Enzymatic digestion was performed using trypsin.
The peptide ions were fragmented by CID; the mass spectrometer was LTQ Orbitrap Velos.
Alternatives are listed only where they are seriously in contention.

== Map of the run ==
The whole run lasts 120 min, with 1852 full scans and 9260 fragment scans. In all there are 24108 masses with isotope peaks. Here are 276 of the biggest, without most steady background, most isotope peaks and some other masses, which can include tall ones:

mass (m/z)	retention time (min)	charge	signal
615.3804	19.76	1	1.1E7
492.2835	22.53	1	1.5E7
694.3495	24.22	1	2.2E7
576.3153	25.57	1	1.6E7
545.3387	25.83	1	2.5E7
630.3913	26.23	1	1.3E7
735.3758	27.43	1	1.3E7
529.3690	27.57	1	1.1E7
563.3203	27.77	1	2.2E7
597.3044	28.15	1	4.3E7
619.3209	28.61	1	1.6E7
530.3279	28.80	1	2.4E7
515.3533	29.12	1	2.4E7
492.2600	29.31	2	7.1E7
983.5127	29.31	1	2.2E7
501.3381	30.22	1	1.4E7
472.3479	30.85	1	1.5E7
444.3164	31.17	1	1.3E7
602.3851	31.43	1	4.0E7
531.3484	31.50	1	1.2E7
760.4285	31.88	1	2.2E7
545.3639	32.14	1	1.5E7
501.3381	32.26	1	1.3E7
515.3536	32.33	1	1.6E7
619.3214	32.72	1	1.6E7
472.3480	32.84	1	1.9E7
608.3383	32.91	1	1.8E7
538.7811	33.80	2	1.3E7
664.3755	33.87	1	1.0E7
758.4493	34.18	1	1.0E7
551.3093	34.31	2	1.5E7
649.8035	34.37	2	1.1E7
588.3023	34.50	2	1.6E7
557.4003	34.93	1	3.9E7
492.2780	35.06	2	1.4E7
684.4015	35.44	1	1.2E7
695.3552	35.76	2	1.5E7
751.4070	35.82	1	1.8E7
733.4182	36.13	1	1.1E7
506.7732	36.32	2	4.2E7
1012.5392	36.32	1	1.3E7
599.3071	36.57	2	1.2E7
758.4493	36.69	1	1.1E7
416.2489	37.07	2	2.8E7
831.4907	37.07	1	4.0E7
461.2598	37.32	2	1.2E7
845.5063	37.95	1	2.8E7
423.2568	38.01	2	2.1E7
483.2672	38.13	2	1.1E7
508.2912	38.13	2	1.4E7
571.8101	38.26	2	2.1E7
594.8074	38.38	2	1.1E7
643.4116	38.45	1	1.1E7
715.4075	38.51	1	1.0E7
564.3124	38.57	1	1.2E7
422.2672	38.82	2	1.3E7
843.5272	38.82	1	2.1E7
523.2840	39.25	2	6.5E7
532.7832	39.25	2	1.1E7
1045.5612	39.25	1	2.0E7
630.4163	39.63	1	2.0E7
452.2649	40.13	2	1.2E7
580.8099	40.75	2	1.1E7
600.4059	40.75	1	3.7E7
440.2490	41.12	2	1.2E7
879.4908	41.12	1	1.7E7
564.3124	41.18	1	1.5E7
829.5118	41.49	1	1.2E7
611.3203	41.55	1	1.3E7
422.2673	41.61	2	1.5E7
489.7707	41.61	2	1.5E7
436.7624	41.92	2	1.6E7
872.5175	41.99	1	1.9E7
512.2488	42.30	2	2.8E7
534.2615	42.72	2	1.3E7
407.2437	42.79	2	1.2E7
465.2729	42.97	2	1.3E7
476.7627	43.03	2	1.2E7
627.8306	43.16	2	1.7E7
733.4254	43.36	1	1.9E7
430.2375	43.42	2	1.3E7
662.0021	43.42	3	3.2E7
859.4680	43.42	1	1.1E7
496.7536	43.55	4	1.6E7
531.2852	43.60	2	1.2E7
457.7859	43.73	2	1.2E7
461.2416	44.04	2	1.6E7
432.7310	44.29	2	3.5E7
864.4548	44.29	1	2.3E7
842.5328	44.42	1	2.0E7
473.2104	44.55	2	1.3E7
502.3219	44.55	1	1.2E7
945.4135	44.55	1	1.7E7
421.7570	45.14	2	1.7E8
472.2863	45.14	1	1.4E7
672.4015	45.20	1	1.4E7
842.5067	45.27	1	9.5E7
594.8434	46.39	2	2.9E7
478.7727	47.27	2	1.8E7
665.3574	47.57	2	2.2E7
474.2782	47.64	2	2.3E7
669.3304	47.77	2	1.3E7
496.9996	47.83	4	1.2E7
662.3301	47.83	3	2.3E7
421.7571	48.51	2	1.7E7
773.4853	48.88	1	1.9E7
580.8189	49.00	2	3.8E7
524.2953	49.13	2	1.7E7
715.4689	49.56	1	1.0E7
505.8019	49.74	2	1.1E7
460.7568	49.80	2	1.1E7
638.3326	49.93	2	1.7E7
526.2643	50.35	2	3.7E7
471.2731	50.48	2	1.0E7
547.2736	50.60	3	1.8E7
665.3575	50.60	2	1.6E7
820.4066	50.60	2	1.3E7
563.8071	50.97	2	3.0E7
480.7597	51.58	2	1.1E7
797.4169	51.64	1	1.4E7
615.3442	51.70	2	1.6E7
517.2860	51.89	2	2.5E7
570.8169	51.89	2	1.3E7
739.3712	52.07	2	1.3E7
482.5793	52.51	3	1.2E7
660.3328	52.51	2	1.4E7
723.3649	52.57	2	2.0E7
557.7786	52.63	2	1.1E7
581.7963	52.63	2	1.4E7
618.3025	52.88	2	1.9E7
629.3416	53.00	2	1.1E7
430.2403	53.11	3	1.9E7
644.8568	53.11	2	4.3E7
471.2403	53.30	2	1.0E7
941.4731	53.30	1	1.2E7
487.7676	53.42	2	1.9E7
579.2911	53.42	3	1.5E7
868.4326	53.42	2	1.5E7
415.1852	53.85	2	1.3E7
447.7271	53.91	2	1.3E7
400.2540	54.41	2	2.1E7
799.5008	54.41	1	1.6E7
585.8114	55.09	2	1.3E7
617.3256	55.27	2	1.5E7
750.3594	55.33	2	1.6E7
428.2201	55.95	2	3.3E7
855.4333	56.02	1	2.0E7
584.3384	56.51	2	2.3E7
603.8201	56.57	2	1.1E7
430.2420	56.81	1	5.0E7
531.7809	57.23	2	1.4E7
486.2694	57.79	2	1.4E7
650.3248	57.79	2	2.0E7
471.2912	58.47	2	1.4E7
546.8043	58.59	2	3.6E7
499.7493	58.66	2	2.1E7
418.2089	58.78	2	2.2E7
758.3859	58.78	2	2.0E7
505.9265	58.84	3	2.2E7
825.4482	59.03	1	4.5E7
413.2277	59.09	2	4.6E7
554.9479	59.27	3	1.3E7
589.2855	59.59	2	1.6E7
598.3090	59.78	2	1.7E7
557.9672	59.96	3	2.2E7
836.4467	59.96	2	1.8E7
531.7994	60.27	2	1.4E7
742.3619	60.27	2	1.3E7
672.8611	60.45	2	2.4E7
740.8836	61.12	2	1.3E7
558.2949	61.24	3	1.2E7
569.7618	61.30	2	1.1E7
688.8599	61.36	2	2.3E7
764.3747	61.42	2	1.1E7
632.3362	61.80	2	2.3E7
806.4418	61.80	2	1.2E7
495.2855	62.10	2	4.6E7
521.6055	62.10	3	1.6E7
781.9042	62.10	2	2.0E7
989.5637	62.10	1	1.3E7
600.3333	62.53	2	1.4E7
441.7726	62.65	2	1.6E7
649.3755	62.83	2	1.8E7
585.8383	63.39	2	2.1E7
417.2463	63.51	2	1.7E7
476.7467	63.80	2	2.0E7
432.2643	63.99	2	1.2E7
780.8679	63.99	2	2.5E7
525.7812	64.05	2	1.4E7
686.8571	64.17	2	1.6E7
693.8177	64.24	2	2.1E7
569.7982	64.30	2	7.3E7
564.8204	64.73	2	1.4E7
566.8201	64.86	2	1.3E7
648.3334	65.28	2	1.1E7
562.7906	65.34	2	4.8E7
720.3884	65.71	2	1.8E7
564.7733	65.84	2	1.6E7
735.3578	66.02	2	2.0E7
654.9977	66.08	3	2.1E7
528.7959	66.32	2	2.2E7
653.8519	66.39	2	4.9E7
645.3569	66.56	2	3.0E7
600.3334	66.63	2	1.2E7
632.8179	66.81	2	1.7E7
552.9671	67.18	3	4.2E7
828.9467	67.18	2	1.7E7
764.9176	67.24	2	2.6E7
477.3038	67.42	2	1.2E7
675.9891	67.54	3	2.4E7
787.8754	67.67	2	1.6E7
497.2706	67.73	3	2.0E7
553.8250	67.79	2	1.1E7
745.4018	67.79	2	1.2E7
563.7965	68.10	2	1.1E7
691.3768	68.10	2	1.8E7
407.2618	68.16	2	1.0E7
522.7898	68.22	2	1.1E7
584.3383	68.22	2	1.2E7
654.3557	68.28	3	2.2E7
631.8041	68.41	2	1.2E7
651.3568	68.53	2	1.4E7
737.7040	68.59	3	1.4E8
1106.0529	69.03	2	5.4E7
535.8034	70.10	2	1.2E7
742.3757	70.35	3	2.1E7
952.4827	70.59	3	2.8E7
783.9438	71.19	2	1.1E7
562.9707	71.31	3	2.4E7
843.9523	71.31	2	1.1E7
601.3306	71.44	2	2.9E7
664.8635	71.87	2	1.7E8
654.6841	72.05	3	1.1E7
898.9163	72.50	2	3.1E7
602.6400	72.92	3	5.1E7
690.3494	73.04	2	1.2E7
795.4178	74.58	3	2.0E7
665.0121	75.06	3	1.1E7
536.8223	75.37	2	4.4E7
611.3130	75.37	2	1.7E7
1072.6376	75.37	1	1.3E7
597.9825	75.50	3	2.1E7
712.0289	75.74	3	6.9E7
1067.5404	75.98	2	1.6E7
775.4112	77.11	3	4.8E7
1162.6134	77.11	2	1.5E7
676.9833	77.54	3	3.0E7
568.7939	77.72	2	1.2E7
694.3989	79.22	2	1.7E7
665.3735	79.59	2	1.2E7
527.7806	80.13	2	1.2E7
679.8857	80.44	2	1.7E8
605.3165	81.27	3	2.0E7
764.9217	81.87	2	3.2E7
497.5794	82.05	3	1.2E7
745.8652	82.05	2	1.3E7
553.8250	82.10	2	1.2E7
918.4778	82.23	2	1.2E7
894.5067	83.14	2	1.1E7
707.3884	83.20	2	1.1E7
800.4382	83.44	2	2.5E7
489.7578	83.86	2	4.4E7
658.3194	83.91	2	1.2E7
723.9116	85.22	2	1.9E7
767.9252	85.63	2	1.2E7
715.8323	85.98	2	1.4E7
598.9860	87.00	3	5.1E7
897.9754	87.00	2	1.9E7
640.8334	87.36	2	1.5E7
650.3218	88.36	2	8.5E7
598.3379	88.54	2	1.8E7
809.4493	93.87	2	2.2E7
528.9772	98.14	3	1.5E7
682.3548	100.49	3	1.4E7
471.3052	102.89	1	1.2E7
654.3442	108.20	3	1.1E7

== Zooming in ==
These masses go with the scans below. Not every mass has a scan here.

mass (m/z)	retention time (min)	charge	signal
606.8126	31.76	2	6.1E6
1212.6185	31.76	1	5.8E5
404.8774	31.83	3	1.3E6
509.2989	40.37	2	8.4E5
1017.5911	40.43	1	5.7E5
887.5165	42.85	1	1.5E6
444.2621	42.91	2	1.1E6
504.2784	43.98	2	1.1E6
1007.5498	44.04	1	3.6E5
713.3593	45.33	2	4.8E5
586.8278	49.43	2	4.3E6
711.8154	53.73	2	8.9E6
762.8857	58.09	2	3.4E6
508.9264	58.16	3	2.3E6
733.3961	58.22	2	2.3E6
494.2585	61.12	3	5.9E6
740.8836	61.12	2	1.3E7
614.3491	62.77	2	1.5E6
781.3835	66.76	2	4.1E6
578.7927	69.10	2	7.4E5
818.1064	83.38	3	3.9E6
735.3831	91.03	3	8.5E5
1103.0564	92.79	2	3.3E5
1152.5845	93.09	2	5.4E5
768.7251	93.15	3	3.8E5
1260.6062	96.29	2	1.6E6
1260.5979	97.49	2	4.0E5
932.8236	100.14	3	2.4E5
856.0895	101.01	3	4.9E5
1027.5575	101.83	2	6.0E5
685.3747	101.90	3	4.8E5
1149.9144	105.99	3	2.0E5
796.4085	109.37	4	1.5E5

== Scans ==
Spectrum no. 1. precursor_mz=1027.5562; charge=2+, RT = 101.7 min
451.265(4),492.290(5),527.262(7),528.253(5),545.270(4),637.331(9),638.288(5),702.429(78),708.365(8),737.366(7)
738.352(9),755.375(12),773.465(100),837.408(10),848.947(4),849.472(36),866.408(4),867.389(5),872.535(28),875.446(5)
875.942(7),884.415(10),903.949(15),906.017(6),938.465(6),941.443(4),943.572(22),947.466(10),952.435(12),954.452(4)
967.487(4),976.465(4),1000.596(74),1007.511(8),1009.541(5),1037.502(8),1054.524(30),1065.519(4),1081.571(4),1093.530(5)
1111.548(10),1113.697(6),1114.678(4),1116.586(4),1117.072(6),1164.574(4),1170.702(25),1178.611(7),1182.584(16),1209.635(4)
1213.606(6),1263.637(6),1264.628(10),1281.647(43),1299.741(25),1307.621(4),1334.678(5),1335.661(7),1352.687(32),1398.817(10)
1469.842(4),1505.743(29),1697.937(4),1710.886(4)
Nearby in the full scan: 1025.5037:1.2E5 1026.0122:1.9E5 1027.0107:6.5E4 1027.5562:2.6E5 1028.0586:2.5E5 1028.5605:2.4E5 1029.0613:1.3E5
What each peak is: 492.290: y4+; 638.288: b6-H2O+; 702.429: y6+; 737.366: b7-H2O+; 738.352: b7-NH3+; 755.375: b7+; 773.465: y7+; 849.472: y17++; 866.408: b8-H2O+; 867.389: b8-NH3+; 872.535: y8+; 884.415: b8+; 906.017: y18++; 941.443: b9+; 943.572: y9+; 1000.596: y10+; 1037.502: b10-NH3+; 1054.524: b10+; 1093.530: b11-H2O+; 1111.548: b11+; 1164.574: b12-H2O+; 1170.702: y12+; 1182.584: b12+; 1263.637: b13-H2O+; 1264.628: b13-NH3+; 1281.647: b13+; 1299.741: y13+; 1334.678: b14-H2O+; 1335.661: b14-NH3+; 1352.687: b14+; 1398.817: y14+; 1469.842: y15+; 1697.937: y17+
Best candidate: ENLPMAVEGIGAVAPLFVAR (confidence 99%)

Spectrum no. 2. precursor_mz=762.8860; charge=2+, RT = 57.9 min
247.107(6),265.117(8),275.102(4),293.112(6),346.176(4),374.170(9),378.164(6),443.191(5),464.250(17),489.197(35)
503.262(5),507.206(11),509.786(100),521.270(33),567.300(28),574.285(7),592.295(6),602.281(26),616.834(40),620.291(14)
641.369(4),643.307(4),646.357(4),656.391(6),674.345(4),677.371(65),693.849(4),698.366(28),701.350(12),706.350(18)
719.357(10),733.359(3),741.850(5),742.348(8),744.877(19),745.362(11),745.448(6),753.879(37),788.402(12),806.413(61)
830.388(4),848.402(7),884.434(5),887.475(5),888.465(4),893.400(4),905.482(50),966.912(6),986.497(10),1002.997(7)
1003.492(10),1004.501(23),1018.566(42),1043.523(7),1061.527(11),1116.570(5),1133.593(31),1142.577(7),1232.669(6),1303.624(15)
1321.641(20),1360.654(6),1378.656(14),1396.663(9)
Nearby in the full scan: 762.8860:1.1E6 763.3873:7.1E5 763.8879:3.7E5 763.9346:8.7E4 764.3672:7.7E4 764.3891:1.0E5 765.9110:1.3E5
What each peak is: 265.117: a2+; 275.102: b2-H2O+; 293.112: b2+; 374.170: b3-H2O+; 378.164: int YVD; 464.250: y4+; 489.197: b4-H2O+; 507.206: b4+; 509.786: y9++; 521.270: y5+; 567.300: y10++; 592.295: a5+; 602.281: b5-H2O+; 616.834: y11++; 620.291: b5+; 677.371: y6+; 698.366: y12++; 701.350: b6-H2O+; 719.357: b6+; 753.879: parent-H2O++; 788.402: y7-H2O+; 806.413: y7+; 830.388: b7-H2O+; 848.402: b7+; 887.475: y8-H2O+; 905.482: y8+; 986.497: b8-H2O+; 1004.501: b8+; 1018.566: y9+; 1061.527: b9+; 1116.570: y10-NH3+; 1133.593: y10+; 1232.669: y11+; 1303.624: b11-H2O+; 1321.641: b11+; 1360.654: b12-H2O+; 1378.656: b12+
Best candidate: EYVDLVERGPYGK (confidence 99%)

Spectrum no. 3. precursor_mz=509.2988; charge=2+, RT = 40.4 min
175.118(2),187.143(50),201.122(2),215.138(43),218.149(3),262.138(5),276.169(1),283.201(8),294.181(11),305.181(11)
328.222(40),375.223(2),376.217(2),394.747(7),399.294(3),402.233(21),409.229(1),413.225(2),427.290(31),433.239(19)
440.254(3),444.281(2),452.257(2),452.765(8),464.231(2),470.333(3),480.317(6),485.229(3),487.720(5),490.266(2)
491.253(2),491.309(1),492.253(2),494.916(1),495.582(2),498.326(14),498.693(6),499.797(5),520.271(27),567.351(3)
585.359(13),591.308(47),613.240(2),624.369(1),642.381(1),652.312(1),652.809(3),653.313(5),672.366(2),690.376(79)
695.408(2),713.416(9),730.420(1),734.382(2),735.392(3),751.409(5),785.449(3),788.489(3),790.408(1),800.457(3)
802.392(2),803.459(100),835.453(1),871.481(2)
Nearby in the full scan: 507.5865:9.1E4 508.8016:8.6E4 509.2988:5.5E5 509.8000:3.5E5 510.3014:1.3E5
What each peak is: 187.143: a2+; 201.122: y2-NH3+; 215.138: b2+; 218.149: y2+; 305.181: y3+; 328.222: b3+; 376.217: y4+; 399.294: a4+; 402.233: y9++; 427.290: b4+; 433.239: y5+; 470.333: a5+; 480.317: b5-H2O+; 498.326: b5+; 520.271: y6+; 567.351: b6-H2O+; 585.359: b6+; 591.308: y7+; 624.369: b7-H2O+; 642.381: b7+; 672.366: y8-H2O+; 690.376: y8+; 695.408: b8-H2O+; 713.416: b8+; 785.449: y9-H2O+; 803.459: y9+; 871.481: b10+
Best candidate: TLIVASGASAK (confidence 99%)

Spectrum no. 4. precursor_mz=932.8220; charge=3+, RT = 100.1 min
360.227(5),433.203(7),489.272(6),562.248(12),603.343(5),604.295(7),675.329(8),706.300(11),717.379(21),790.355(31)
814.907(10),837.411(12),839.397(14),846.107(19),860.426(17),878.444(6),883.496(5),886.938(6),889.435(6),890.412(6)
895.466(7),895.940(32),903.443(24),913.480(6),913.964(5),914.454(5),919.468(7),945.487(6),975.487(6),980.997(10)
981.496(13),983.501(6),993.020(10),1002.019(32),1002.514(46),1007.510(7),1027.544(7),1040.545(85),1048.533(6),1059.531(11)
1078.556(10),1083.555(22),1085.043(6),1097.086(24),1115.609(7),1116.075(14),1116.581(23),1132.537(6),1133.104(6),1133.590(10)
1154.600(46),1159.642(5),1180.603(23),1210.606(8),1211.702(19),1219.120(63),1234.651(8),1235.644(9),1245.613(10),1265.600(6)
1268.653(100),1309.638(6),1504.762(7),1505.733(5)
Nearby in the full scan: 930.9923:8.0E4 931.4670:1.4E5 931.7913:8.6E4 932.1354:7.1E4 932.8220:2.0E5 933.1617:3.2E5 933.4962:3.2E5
What each peak is: 360.227: b3+; 489.272: b4+; 604.295: b5+; 717.379: b6+; 846.107: y22+++; 883.496: y7+; 913.964: b16++; 983.501: y17-NH3++; 1027.544: y9+; 1040.545: y18++; 1097.086: y19++; 1154.600: y20++; 1210.606: y21-NH3++; 1219.120: y21++; 1268.653: y22++
Best candidate: LFVEN(+0.98)LPVEEIVEKEGSPLYIYSK (confidence 90%)

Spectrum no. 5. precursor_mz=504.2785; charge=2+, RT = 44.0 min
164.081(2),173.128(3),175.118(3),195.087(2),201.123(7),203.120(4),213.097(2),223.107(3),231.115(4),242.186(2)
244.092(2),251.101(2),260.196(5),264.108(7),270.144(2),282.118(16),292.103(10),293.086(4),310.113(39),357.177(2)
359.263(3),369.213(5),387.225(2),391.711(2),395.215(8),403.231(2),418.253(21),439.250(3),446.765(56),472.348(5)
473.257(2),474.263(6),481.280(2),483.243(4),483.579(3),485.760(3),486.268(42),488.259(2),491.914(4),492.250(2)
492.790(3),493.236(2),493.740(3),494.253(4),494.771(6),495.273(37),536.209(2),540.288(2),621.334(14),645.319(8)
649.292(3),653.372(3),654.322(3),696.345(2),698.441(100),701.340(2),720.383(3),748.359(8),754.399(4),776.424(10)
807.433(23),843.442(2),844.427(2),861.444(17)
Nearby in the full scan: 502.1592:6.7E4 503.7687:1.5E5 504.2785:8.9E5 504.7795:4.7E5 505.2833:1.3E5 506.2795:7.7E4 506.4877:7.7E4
What each peak is: 173.128: a2+; 201.123: b2+; 270.144: b3-H2O+; 369.213: b4-H2O+; 387.225: b4+; 395.215: y8-H2O++; 403.231: y4+; 474.263: y5+; 495.273: parent-H2O++; 621.334: y6+; 807.433: y8+; 861.444: b9+
Best candidate: VTSVFANAAK (confidence 99%)

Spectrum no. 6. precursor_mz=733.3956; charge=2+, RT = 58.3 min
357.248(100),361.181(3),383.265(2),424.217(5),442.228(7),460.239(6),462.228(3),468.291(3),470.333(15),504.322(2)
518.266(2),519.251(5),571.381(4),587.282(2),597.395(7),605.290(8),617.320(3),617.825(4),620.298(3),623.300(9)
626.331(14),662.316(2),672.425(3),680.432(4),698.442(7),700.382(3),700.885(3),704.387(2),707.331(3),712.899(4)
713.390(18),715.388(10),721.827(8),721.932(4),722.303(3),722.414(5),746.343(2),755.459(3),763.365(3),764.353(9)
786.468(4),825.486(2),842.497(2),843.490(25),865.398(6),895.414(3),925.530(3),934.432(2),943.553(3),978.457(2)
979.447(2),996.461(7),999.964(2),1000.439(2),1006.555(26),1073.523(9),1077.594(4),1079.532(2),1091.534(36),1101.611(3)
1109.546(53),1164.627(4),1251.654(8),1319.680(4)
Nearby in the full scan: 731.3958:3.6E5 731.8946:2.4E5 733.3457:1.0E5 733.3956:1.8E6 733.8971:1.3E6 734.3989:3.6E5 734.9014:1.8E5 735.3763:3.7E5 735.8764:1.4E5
What each peak is: 357.248: y3+; 442.228: b5-H2O+; 460.239: b5+; 470.333: y4+; 571.381: y5+; 605.290: b6-H2O+; 617.320: y12-H2O++; 617.825: y12-H2O++ iso1; 623.300: b6+; 626.331: y12++; 662.316: b7-H2O+; 672.425: y6+; 786.468: y7+; 825.486: y8-H2O+; 843.490: y8+; 895.414: b9+; 978.457: b10-H2O+; 996.461: b10+; 1006.555: y9+; 1077.594: y10+; 1091.534: b11-H2O+; 1109.546: b11+; 1164.627: y11+; 1251.654: y12+; 1319.680: b13+
Best candidate: TLSSAYGNTTIPLK (confidence 99%)

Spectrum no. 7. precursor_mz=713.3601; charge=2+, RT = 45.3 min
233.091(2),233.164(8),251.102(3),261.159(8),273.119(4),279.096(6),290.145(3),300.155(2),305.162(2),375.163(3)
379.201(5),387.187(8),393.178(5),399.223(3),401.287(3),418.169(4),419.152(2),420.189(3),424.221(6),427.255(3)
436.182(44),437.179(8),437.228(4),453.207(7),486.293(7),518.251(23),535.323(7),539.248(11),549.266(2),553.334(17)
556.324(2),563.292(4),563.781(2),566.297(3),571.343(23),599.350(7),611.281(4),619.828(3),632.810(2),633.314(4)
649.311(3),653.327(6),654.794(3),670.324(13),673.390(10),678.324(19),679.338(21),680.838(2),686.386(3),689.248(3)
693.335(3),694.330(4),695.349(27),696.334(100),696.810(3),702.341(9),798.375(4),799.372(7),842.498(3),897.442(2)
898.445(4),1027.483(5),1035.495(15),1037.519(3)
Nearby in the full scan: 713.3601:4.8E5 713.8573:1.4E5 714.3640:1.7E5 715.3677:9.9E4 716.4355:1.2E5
What each peak is: none made
Best candidate: no confident match

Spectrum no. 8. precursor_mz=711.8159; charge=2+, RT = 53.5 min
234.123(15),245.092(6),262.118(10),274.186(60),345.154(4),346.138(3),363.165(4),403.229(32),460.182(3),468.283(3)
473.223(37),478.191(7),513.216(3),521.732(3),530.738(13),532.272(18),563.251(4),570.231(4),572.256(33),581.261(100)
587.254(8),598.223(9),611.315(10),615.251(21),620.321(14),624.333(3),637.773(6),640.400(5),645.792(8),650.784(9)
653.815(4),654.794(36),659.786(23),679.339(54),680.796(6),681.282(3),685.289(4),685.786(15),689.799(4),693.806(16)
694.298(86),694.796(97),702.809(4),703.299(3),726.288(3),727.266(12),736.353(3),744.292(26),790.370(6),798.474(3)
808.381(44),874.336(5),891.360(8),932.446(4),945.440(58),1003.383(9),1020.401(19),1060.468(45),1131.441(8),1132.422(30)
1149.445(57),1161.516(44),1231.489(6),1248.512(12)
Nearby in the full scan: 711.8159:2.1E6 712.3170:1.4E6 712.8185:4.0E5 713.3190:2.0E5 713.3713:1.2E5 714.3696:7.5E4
What each peak is: none made
Best candidate: no peptide assigned

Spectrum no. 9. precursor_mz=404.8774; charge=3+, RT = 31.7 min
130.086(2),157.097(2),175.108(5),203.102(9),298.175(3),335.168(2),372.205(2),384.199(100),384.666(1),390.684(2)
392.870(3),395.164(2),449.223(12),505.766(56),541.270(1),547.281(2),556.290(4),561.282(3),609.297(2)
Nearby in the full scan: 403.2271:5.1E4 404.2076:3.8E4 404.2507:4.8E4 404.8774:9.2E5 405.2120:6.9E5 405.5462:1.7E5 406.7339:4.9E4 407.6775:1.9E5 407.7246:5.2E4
What each peak is: 130.086: y1-NH3+; 175.108: a2+; 203.102: b2+; 298.175: b3-H2O+; 335.168: y7++; 390.684: y8-H2O++; 395.164: int AGEH; 449.223: y9++; 505.766: y10++; 541.270: y5+; 547.281: y11-H2O++; 556.290: y11++
Best candidate: TTIVEGAGEHAK (confidence 90%)

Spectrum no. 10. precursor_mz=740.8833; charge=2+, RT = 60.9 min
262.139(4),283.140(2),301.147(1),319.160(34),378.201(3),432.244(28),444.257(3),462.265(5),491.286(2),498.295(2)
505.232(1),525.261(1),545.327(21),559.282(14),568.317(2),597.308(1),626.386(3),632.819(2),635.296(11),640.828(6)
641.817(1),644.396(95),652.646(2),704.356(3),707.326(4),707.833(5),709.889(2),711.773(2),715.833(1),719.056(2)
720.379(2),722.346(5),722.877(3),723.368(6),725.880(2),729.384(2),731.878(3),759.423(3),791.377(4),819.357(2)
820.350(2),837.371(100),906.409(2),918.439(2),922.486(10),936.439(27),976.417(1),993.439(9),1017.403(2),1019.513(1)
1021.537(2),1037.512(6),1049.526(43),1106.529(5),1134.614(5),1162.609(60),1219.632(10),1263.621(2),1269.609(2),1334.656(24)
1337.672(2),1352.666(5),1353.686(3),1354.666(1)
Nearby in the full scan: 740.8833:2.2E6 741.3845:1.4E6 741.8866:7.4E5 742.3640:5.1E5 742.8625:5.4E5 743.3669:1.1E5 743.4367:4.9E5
What each peak is: 262.139: y2+; 301.147: y3-H2O+; 319.160: y3+; 432.244: y4+; 444.257: b4+; 525.261: b9++; 545.327: y5+; 559.282: b5+; 597.308: y10++; 626.386: y6-H2O+; 640.828: y11++; 644.396: y6+; 722.346: b6+; 731.878: parent-H2O++; 759.423: y7+; 819.357: b7-H2O+; 820.350: b7-NH3+; 837.371: b7+; 922.486: y8+; 936.439: b8+; 1037.512: y9+; 1049.526: b9+; 1134.614: a10+; 1162.609: b10+; 1219.632: b11+; 1263.621: y11-NH3+; 1334.656: b12+
Best candidate: SISRDYDVLIGDK (confidence 99%)

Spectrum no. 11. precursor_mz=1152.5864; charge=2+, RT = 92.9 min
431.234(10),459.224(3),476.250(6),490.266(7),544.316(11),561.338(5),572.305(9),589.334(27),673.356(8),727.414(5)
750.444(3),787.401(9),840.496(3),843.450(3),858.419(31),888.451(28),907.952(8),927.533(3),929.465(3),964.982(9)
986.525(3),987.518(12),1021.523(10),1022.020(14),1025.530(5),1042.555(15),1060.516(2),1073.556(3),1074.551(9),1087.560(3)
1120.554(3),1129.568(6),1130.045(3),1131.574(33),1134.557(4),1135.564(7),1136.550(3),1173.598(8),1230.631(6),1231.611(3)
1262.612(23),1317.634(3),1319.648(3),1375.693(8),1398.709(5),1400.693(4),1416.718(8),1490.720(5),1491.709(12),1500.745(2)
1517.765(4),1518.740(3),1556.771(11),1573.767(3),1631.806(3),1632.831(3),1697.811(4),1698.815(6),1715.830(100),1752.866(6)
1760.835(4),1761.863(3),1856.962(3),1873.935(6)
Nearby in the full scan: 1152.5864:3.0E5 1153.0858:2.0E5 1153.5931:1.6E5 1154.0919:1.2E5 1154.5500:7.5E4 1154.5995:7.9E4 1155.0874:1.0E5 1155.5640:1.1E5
What each peak is: 431.234: y3+; 490.266: b4+; 544.316: y4+; 561.338: a5+; 572.305: b5-NH3+; 589.334: b5+; 673.356: y5+; 787.401: y6+; 858.419: y15++; 888.451: y7+; 907.952: y16++; 929.465: b8+; 964.982: y17++; 987.518: y8+; 1021.523: y18++; 1022.020: y18++ iso1; 1025.530: b9-NH3+; 1042.555: b9+; 1074.551: y9+; 1131.574: y10+; 1173.598: b10+; 1230.631: b11+; 1262.612: y11+; 1317.634: b12+; 1375.693: y12+; 1398.709: b13-H2O+; 1416.718: b13+; 1490.720: y13+; 1500.745: b14-NH3+; 1517.765: b14+; 1631.806: b15+; 1697.811: y15-H2O+; 1698.815: y15-NH3+; 1715.830: y15+; 1760.835: b16+; 1873.935: b17+
Best candidate: VYINVPQDIMGSVTNEIQQR (confidence 99%)

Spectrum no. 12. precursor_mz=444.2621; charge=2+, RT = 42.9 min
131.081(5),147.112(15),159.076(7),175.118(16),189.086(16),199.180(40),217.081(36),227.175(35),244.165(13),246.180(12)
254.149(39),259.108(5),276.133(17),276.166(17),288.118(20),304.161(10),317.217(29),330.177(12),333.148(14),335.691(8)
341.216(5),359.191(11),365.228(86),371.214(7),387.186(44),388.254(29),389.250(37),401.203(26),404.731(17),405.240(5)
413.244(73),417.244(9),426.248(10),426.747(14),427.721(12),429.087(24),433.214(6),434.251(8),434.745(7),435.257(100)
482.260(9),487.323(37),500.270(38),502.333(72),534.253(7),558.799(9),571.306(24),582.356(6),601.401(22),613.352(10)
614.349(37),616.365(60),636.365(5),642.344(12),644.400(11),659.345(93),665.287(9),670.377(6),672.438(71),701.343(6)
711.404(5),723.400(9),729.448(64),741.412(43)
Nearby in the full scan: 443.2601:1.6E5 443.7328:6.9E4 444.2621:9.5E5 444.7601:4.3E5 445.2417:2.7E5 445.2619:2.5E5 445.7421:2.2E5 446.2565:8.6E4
What each peak is: 131.081: a2+; 147.112: y1+; 159.076: b2+; 244.165: y5++; 246.180: y2+; 254.149: b3-H2O+; 317.217: y3+; 341.216: int VAAV; 365.228: y7++; 388.254: y4+; 401.203: b4+; 435.257: parent-H2O++; 482.260: b5-H2O+; 487.323: y5+; 500.270: b5+; 571.306: b6+; 614.349: a7+; 616.365: y6+; 642.344: b7+; 723.400: b8-H2O+; 729.448: y7+; 741.412: b8+
Best candidate: GTLQ(+0.98)VAAVK (confidence 99%)

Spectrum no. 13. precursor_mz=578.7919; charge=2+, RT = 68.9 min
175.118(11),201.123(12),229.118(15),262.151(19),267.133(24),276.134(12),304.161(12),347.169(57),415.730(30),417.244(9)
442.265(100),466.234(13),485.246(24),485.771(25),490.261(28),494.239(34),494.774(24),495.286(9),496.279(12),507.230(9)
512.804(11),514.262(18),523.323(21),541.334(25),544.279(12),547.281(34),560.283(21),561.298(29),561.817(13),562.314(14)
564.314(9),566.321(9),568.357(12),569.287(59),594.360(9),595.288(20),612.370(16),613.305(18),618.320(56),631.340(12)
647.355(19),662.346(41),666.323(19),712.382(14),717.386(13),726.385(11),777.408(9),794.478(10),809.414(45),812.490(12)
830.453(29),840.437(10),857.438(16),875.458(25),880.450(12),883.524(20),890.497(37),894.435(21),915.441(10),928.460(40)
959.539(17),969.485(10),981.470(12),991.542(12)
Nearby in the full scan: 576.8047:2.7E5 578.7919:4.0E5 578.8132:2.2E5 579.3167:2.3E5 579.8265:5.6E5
What each peak is: 175.118: y1+; 262.151: y2+; 276.134: b3+; 347.169: b4+; 490.261: y4+; 494.239: b5+; 514.262: y9++; 561.298: y5+; 569.287: parent-H2O++; 595.288: b6+; 662.346: y6+; 666.323: b7+; 809.414: y7+; 880.450: y8+; 894.435: b9+; 981.470: b10+
Best candidate: GAFAFTADLSR as its M+1 isotope (confidence 90%)

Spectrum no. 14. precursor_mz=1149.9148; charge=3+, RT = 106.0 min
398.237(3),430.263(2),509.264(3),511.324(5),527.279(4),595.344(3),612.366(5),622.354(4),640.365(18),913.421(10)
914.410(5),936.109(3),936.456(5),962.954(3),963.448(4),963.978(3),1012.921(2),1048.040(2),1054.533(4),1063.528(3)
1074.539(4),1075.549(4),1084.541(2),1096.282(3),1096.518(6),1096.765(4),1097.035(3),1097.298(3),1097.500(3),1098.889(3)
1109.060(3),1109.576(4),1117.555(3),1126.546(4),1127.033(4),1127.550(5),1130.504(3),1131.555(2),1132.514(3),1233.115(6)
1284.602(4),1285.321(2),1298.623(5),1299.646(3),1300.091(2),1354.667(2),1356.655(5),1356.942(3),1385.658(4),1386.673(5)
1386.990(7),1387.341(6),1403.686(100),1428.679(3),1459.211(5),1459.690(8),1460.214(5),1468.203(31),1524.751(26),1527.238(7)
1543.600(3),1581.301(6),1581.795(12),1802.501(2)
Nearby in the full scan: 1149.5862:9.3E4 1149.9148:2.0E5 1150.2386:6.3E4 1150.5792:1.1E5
What each peak is: 398.237: b5+; 511.324: b6+; 612.366: a7+; 622.354: b7-H2O+; 640.365: b7+; 913.421: y16++; 962.954: y17++; 963.448: y17++ iso1; 1126.546: y20++; 1298.623: y23++; 1403.686: y25++; 1459.211: y26-H2O++; 1459.690: y26-NH3++; 1468.203: y26++; 1524.751: y27++; 1581.301: y28++; 1581.795: y28++ iso1
Best candidate: AGGVILEPIMNVEVVVPEEYLGDTMGDLSSRR as its M+2 isotope (confidence 90%)

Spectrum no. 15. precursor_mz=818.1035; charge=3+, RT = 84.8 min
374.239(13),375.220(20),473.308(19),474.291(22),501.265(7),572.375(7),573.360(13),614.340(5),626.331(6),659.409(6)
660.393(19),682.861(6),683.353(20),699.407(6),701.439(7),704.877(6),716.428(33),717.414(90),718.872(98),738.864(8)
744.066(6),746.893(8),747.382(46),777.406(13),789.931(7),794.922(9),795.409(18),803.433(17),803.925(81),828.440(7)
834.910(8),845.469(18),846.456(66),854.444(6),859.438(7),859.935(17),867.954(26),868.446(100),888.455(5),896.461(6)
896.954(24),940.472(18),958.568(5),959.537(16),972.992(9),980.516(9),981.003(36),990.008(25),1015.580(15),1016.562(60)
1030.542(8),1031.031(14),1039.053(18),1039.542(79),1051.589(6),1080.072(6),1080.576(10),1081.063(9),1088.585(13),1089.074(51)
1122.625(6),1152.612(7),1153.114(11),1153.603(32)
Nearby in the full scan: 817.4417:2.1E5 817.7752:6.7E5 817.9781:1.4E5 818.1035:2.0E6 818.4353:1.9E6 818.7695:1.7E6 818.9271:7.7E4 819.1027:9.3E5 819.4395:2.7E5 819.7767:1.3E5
What each peak is: none made
Best candidate: not identified

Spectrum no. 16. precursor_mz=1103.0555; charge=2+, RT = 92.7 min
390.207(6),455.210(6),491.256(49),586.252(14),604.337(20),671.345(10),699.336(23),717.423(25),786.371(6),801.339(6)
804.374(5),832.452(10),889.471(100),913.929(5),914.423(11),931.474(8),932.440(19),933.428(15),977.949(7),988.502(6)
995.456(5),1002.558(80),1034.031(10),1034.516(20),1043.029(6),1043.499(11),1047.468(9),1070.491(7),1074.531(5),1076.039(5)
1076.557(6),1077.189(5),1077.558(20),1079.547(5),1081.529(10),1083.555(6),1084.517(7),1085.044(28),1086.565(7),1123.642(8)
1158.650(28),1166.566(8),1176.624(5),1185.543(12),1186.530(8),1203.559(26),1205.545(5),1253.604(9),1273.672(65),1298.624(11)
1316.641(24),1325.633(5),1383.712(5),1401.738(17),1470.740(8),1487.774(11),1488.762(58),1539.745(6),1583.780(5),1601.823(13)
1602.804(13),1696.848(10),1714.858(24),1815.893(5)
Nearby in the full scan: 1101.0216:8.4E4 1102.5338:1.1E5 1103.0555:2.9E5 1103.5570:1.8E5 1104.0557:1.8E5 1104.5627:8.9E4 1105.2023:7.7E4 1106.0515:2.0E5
What each peak is: 390.207: y4+; 455.210: b4-H2O+; 491.256: y5+; 586.252: b5-H2O+; 604.337: y6+; 699.336: b6-H2O+; 717.423: y7+; 786.371: b7-H2O+; 804.374: b7+; 832.452: y8+; 889.471: y9+; 914.423: b8-H2O+; 931.474: y18++; 932.440: b8+; 1002.558: y10+; 1047.468: b9+; 1158.650: y12+; 1185.543: b11-H2O+; 1186.530: b11-NH3+; 1203.559: b11+; 1273.672: y13+; 1298.624: b12-H2O+; 1316.641: b12+; 1383.712: y14-H2O+; 1401.738: y14+; 1470.740: y15-H2O+; 1488.762: y15+; 1583.780: b15-H2O+; 1601.823: y16+; 1696.848: b16-H2O+; 1714.858: b16+; 1815.893: b17+
Best candidate: Q(+0.98)TLEMISQN(+0.98)GVLGDLITSGAR (confidence 98%)

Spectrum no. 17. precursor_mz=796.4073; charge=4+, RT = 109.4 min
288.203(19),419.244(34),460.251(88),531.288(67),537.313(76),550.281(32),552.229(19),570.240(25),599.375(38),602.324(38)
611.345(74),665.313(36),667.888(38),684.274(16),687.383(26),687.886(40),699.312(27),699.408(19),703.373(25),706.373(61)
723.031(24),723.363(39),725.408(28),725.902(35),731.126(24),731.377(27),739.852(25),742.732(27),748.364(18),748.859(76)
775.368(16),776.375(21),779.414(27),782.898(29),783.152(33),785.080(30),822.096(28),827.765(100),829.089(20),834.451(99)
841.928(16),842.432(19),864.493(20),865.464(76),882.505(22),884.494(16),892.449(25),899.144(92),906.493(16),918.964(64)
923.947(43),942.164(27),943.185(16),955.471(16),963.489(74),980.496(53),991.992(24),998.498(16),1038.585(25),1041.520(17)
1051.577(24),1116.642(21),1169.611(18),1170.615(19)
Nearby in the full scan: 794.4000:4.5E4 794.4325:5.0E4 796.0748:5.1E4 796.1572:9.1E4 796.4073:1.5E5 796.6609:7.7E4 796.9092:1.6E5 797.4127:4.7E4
What each peak is: 570.240: b5-H2O+; 599.375: y5+; 611.345: y11++; 667.888: y12++; 725.408: y13++; 748.859: b13-H2O++; 785.080: y21+++; 827.765: y22+++; 834.451: y15++; 865.464: y23+++; 899.144: y24+++; 942.164: y25+++; 980.496: y26+++; 1051.577: y9+
Best candidate: ELDQ(+0.98)TLQEEAEKVAFDLGISDIHPEILK as its M+1 isotope (confidence 55%); alternatively ELDQTLQ(+0.98)EEAEKVAFDLGISDIHPEILK as its M+1 isotope (confidence 30%); alternatively ELDQTLQEEAEKVAFDLGISDIHPEILK as its M+2 isotope (confidence 5%)

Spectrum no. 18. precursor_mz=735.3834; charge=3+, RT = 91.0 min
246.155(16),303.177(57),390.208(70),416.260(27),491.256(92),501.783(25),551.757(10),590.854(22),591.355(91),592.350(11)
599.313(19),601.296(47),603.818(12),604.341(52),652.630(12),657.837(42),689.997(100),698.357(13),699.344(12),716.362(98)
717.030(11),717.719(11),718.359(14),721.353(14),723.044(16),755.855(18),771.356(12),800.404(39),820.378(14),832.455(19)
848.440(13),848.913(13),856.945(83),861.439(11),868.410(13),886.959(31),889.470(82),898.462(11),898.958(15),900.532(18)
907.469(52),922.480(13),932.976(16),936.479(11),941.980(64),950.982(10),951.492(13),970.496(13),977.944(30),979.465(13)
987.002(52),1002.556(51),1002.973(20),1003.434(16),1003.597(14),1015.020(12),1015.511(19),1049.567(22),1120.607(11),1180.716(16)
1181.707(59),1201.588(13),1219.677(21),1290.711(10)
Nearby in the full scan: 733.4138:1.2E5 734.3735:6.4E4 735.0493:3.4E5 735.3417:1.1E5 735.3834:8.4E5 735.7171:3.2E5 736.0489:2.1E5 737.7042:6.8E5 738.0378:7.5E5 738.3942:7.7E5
What each peak is: 246.155: y2+; 303.177: y3+; 390.208: y4+; 491.256: y5+; 501.783: y10++; 604.341: y6+; 698.357: b6-H2O+; 699.344: b6-NH3+; 716.362: b6+; 832.455: y8+; 889.470: y9+; 1002.556: y10+; 1201.588: b11+
Best candidate: QTLEMISQNGVLGDLITSGAR as its M+1 isotope (confidence 90%)

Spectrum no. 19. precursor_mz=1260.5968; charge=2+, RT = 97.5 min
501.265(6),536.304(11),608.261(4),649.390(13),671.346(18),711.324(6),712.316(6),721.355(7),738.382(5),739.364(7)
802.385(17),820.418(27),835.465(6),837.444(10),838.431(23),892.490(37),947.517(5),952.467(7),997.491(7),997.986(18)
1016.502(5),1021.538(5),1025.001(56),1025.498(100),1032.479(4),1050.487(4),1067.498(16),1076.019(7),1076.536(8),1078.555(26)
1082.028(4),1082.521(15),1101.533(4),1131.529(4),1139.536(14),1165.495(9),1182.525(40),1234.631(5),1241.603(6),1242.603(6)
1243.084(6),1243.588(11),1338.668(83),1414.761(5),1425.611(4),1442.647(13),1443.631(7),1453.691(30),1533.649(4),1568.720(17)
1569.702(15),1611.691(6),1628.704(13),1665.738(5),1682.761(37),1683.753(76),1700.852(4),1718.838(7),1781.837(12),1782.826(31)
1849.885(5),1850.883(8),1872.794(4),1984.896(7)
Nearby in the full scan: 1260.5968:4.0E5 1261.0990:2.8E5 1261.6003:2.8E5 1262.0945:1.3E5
What each peak is: 536.304: y4+; 608.261: b6-H2O+; 649.390: y5+; 721.355: b7-H2O+; 739.364: b7+; 820.418: b8-H2O+; 835.465: y6+; 838.431: b8+; 892.490: y7+; 952.467: b9+; 1016.502: y18-NH3++; 1021.538: y8+; 1025.001: y18++; 1025.498: y18++ iso1; 1050.487: b10-NH3+; 1067.498: b10+; 1078.555: y9+; 1082.521: y19++; 1139.536: y20++; 1165.495: b11-NH3+; 1182.525: b11+; 1241.603: y10+; 1242.603: y10+ iso1; 1338.668: y11+; 1425.611: b13-NH3+; 1442.647: b13+; 1453.691: y12+; 1568.720: y13+; 1611.691: b15-NH3+; 1628.704: b15+; 1665.738: y14-NH3+; 1682.761: y14+; 1781.837: y15+; 1984.896: b18+
Best candidate: IENN(+0.98)PGLVNDDPYGEGWLFELK (confidence 55%); alternatively IEN(+0.98)NPGLVNDDPYGEGWLFELK (confidence 40%)

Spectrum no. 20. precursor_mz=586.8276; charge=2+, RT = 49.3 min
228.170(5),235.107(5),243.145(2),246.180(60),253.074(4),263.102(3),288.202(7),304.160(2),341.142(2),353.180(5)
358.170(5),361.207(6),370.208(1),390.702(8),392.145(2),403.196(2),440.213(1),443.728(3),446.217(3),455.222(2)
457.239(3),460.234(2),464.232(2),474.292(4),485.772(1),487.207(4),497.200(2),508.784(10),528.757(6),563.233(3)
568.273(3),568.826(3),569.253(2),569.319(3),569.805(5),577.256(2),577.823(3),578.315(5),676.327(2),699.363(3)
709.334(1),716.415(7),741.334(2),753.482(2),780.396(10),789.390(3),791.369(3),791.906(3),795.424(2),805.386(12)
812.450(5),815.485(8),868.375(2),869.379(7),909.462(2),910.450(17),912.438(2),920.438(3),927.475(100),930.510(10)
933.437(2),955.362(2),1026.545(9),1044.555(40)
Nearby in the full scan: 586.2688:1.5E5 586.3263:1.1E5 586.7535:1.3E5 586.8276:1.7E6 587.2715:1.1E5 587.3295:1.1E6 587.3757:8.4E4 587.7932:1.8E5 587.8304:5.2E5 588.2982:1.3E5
What each peak is: none made
Best candidate: unidentified

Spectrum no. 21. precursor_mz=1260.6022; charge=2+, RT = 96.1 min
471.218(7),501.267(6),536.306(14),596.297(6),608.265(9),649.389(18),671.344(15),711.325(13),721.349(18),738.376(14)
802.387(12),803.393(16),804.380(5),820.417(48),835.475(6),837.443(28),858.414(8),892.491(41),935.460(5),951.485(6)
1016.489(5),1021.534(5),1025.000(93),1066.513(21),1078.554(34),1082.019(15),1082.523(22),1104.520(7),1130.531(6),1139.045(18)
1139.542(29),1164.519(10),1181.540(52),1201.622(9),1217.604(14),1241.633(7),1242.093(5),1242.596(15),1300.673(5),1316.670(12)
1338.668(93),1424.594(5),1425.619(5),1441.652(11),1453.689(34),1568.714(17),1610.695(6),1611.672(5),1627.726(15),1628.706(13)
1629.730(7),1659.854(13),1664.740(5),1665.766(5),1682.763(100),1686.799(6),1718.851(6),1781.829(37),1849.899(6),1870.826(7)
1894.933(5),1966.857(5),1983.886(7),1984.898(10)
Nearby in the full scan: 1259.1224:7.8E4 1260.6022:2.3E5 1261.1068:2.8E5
What each peak is: 471.218: b4+; 536.306: y4+; 608.265: b6-NH3+; 649.389: y5+; 721.349: b7-NH3+; 738.376: b7+; 820.417: b8-NH3+; 835.475: y6+; 837.443: b8+; 892.491: y7+; 951.485: b9+; 1016.489: y18-NH3++; 1021.534: y8+; 1025.000: y18++; 1066.513: b10+; 1078.554: y9+; 1082.019: y19++; 1082.523: y19++ iso1; 1130.531: y20-NH3++; 1139.045: y20++; 1139.542: y20++ iso1; 1164.519: b11-NH3+; 1181.540: b11+; 1338.668: y11+; 1441.652: b13+; 1453.689: y12+; 1568.714: y13+; 1610.695: b15-NH3+; 1627.726: b15+; 1664.740: y14-H2O+; 1682.763: y14+; 1781.829: y15+; 1870.826: b17+; 1894.933: y16+; 1983.886: b18+; 1984.898: b18+ iso1
Best candidate: IENNPGLVNDDPYGEGWLFELK as its M+1 isotope (confidence 99%)

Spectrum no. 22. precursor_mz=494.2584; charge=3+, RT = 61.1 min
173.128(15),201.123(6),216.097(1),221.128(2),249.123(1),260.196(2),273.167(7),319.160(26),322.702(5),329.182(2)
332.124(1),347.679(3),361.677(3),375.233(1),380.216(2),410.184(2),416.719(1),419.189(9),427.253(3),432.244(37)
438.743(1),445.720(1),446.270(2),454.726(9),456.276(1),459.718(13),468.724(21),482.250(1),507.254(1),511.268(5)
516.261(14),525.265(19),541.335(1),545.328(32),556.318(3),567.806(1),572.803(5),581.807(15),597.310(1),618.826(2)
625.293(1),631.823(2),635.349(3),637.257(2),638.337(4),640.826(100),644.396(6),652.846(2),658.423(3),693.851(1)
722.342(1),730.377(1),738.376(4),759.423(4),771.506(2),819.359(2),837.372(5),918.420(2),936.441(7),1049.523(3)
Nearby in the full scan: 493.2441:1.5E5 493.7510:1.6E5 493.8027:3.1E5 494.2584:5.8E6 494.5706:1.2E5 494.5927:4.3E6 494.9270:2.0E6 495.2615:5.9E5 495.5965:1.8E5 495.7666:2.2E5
Same neutral mass as scan 10, at another charge and at about the same time. Recurring here: that scan's b9++, y3+, y4+, y5+, y6+, y7+, y10++ and y11++.
What each peak is: 173.128: a2+; 201.123: b2+; 273.167: y5++; 319.160: y3+; 322.702: y6++; 361.677: b6++; 380.216: y7++; 410.184: b7-H2O++; 419.189: b7++; 432.244: y4+; 459.718: b8-H2O++; 468.724: b8++; 516.261: b9-H2O++; 525.265: b9++; 545.328: y5+; 572.803: b10-H2O++; 581.807: b10++; 597.310: y10++; 631.823: y11-H2O++; 640.826: y11++; 644.396: y6+; 722.342: b6+; 759.423: y7+; 819.359: b7-H2O+; 837.372: b7+; 936.441: b8+; 1049.523: b9+
Best candidate: SISRDYDVLIGDK (confidence 99%)

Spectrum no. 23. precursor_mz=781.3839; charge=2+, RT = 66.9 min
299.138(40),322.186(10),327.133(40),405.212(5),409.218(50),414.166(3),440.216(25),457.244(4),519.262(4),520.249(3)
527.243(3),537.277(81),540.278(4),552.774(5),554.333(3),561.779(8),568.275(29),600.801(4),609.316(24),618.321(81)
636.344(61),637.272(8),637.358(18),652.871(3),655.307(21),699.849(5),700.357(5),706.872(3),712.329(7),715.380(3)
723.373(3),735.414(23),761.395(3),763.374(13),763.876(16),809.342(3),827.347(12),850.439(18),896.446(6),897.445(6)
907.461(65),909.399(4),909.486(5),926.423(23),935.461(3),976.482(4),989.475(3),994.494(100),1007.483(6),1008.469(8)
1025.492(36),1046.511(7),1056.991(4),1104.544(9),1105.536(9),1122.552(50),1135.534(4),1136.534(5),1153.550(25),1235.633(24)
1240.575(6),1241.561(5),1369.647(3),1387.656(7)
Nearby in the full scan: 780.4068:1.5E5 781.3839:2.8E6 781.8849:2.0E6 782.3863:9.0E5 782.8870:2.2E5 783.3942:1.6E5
What each peak is: 299.138: a2+; 322.186: y2+; 327.133: b2+; 405.212: int YLQ; 409.218: y3+; 440.216: b3+; 519.262: y4-H2O+; 520.249: y4-NH3+; 537.277: y4+; 540.278: a4+; 552.774: y10-H2O++; 561.779: y10++; 568.275: b4+; 609.316: y11-H2O++; 618.321: y11++; 636.344: y5+; 655.307: b5+; 699.849: y12++; 712.329: b6+; 735.414: y6+; 809.342: b7-H2O+; 827.347: b7+; 850.439: y7+; 907.461: y8+; 909.399: b8-NH3+; 926.423: b8+; 976.482: y9-H2O+; 994.494: y9+; 1007.483: b9-H2O+; 1008.469: b9-NH3+; 1025.492: b9+; 1104.544: y10-H2O+; 1122.552: y10+; 1135.534: b10-H2O+; 1136.534: b10-H2O+ iso1; 1153.550: b10+; 1235.633: y11+; 1240.575: b11+; 1369.647: b12-H2O+; 1387.656: b12+
Best candidate: YYLQSGDVVQSFR (confidence 99%)

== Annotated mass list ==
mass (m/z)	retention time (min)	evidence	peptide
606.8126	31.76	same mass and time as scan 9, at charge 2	TTIVEGAGEHAK
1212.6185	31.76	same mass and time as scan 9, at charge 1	TTIVEGAGEHAK
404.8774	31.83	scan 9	TTIVEGAGEHAK
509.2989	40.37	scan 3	TLIVASGASAK
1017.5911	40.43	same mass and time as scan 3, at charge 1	TLIVASGASAK
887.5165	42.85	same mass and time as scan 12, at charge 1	GTLQ(+0.98)VAAVK
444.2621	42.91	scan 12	GTLQ(+0.98)VAAVK
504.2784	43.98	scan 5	VTSVFANAAK
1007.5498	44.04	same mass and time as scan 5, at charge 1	VTSVFANAAK
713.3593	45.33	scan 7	unknown
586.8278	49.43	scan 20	unknown
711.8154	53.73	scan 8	unknown
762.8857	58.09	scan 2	EYVDLVERGPYGK
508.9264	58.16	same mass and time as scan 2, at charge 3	EYVDLVERGPYGK
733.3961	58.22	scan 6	TLSSAYGNTTIPLK
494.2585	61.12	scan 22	SISRDYDVLIGDK
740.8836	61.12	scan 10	SISRDYDVLIGDK
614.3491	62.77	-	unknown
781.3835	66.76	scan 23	YYLQSGDVVQSFR
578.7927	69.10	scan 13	GAFAFTADLSR as its M+1 isotope
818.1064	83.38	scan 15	unknown
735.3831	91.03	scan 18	QTLEMISQNGVLGDLITSGAR as its M+1 isotope
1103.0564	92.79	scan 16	Q(+0.98)TLEMISQN(+0.98)GVLGDLITSGAR
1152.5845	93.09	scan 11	VYINVPQDIMGSVTNEIQQR
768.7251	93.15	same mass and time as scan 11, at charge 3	VYINVPQDIMGSVTNEIQQR
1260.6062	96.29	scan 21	IENNPGLVNDDPYGEGWLFELK as its M+1 isotope
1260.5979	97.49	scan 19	IENN(+0.98)PGLVNDDPYGEGWLFELK (site uncertain)
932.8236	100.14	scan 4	LFVEN(+0.98)LPVEEIVEKEGSPLYIYSK
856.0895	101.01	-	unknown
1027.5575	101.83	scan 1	ENLPMAVEGIGAVAPLFVAR
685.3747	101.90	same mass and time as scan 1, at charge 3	ENLPMAVEGIGAVAPLFVAR
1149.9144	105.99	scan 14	AGGVILEPIMNVEVVVPEEYLGDTMGDLSSRR as its M+2 isotope
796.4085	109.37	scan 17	ELDQ(+0.98)TLQEEAEKVAFDLGISDIHPEILK as its M+1 isotope (uncertain)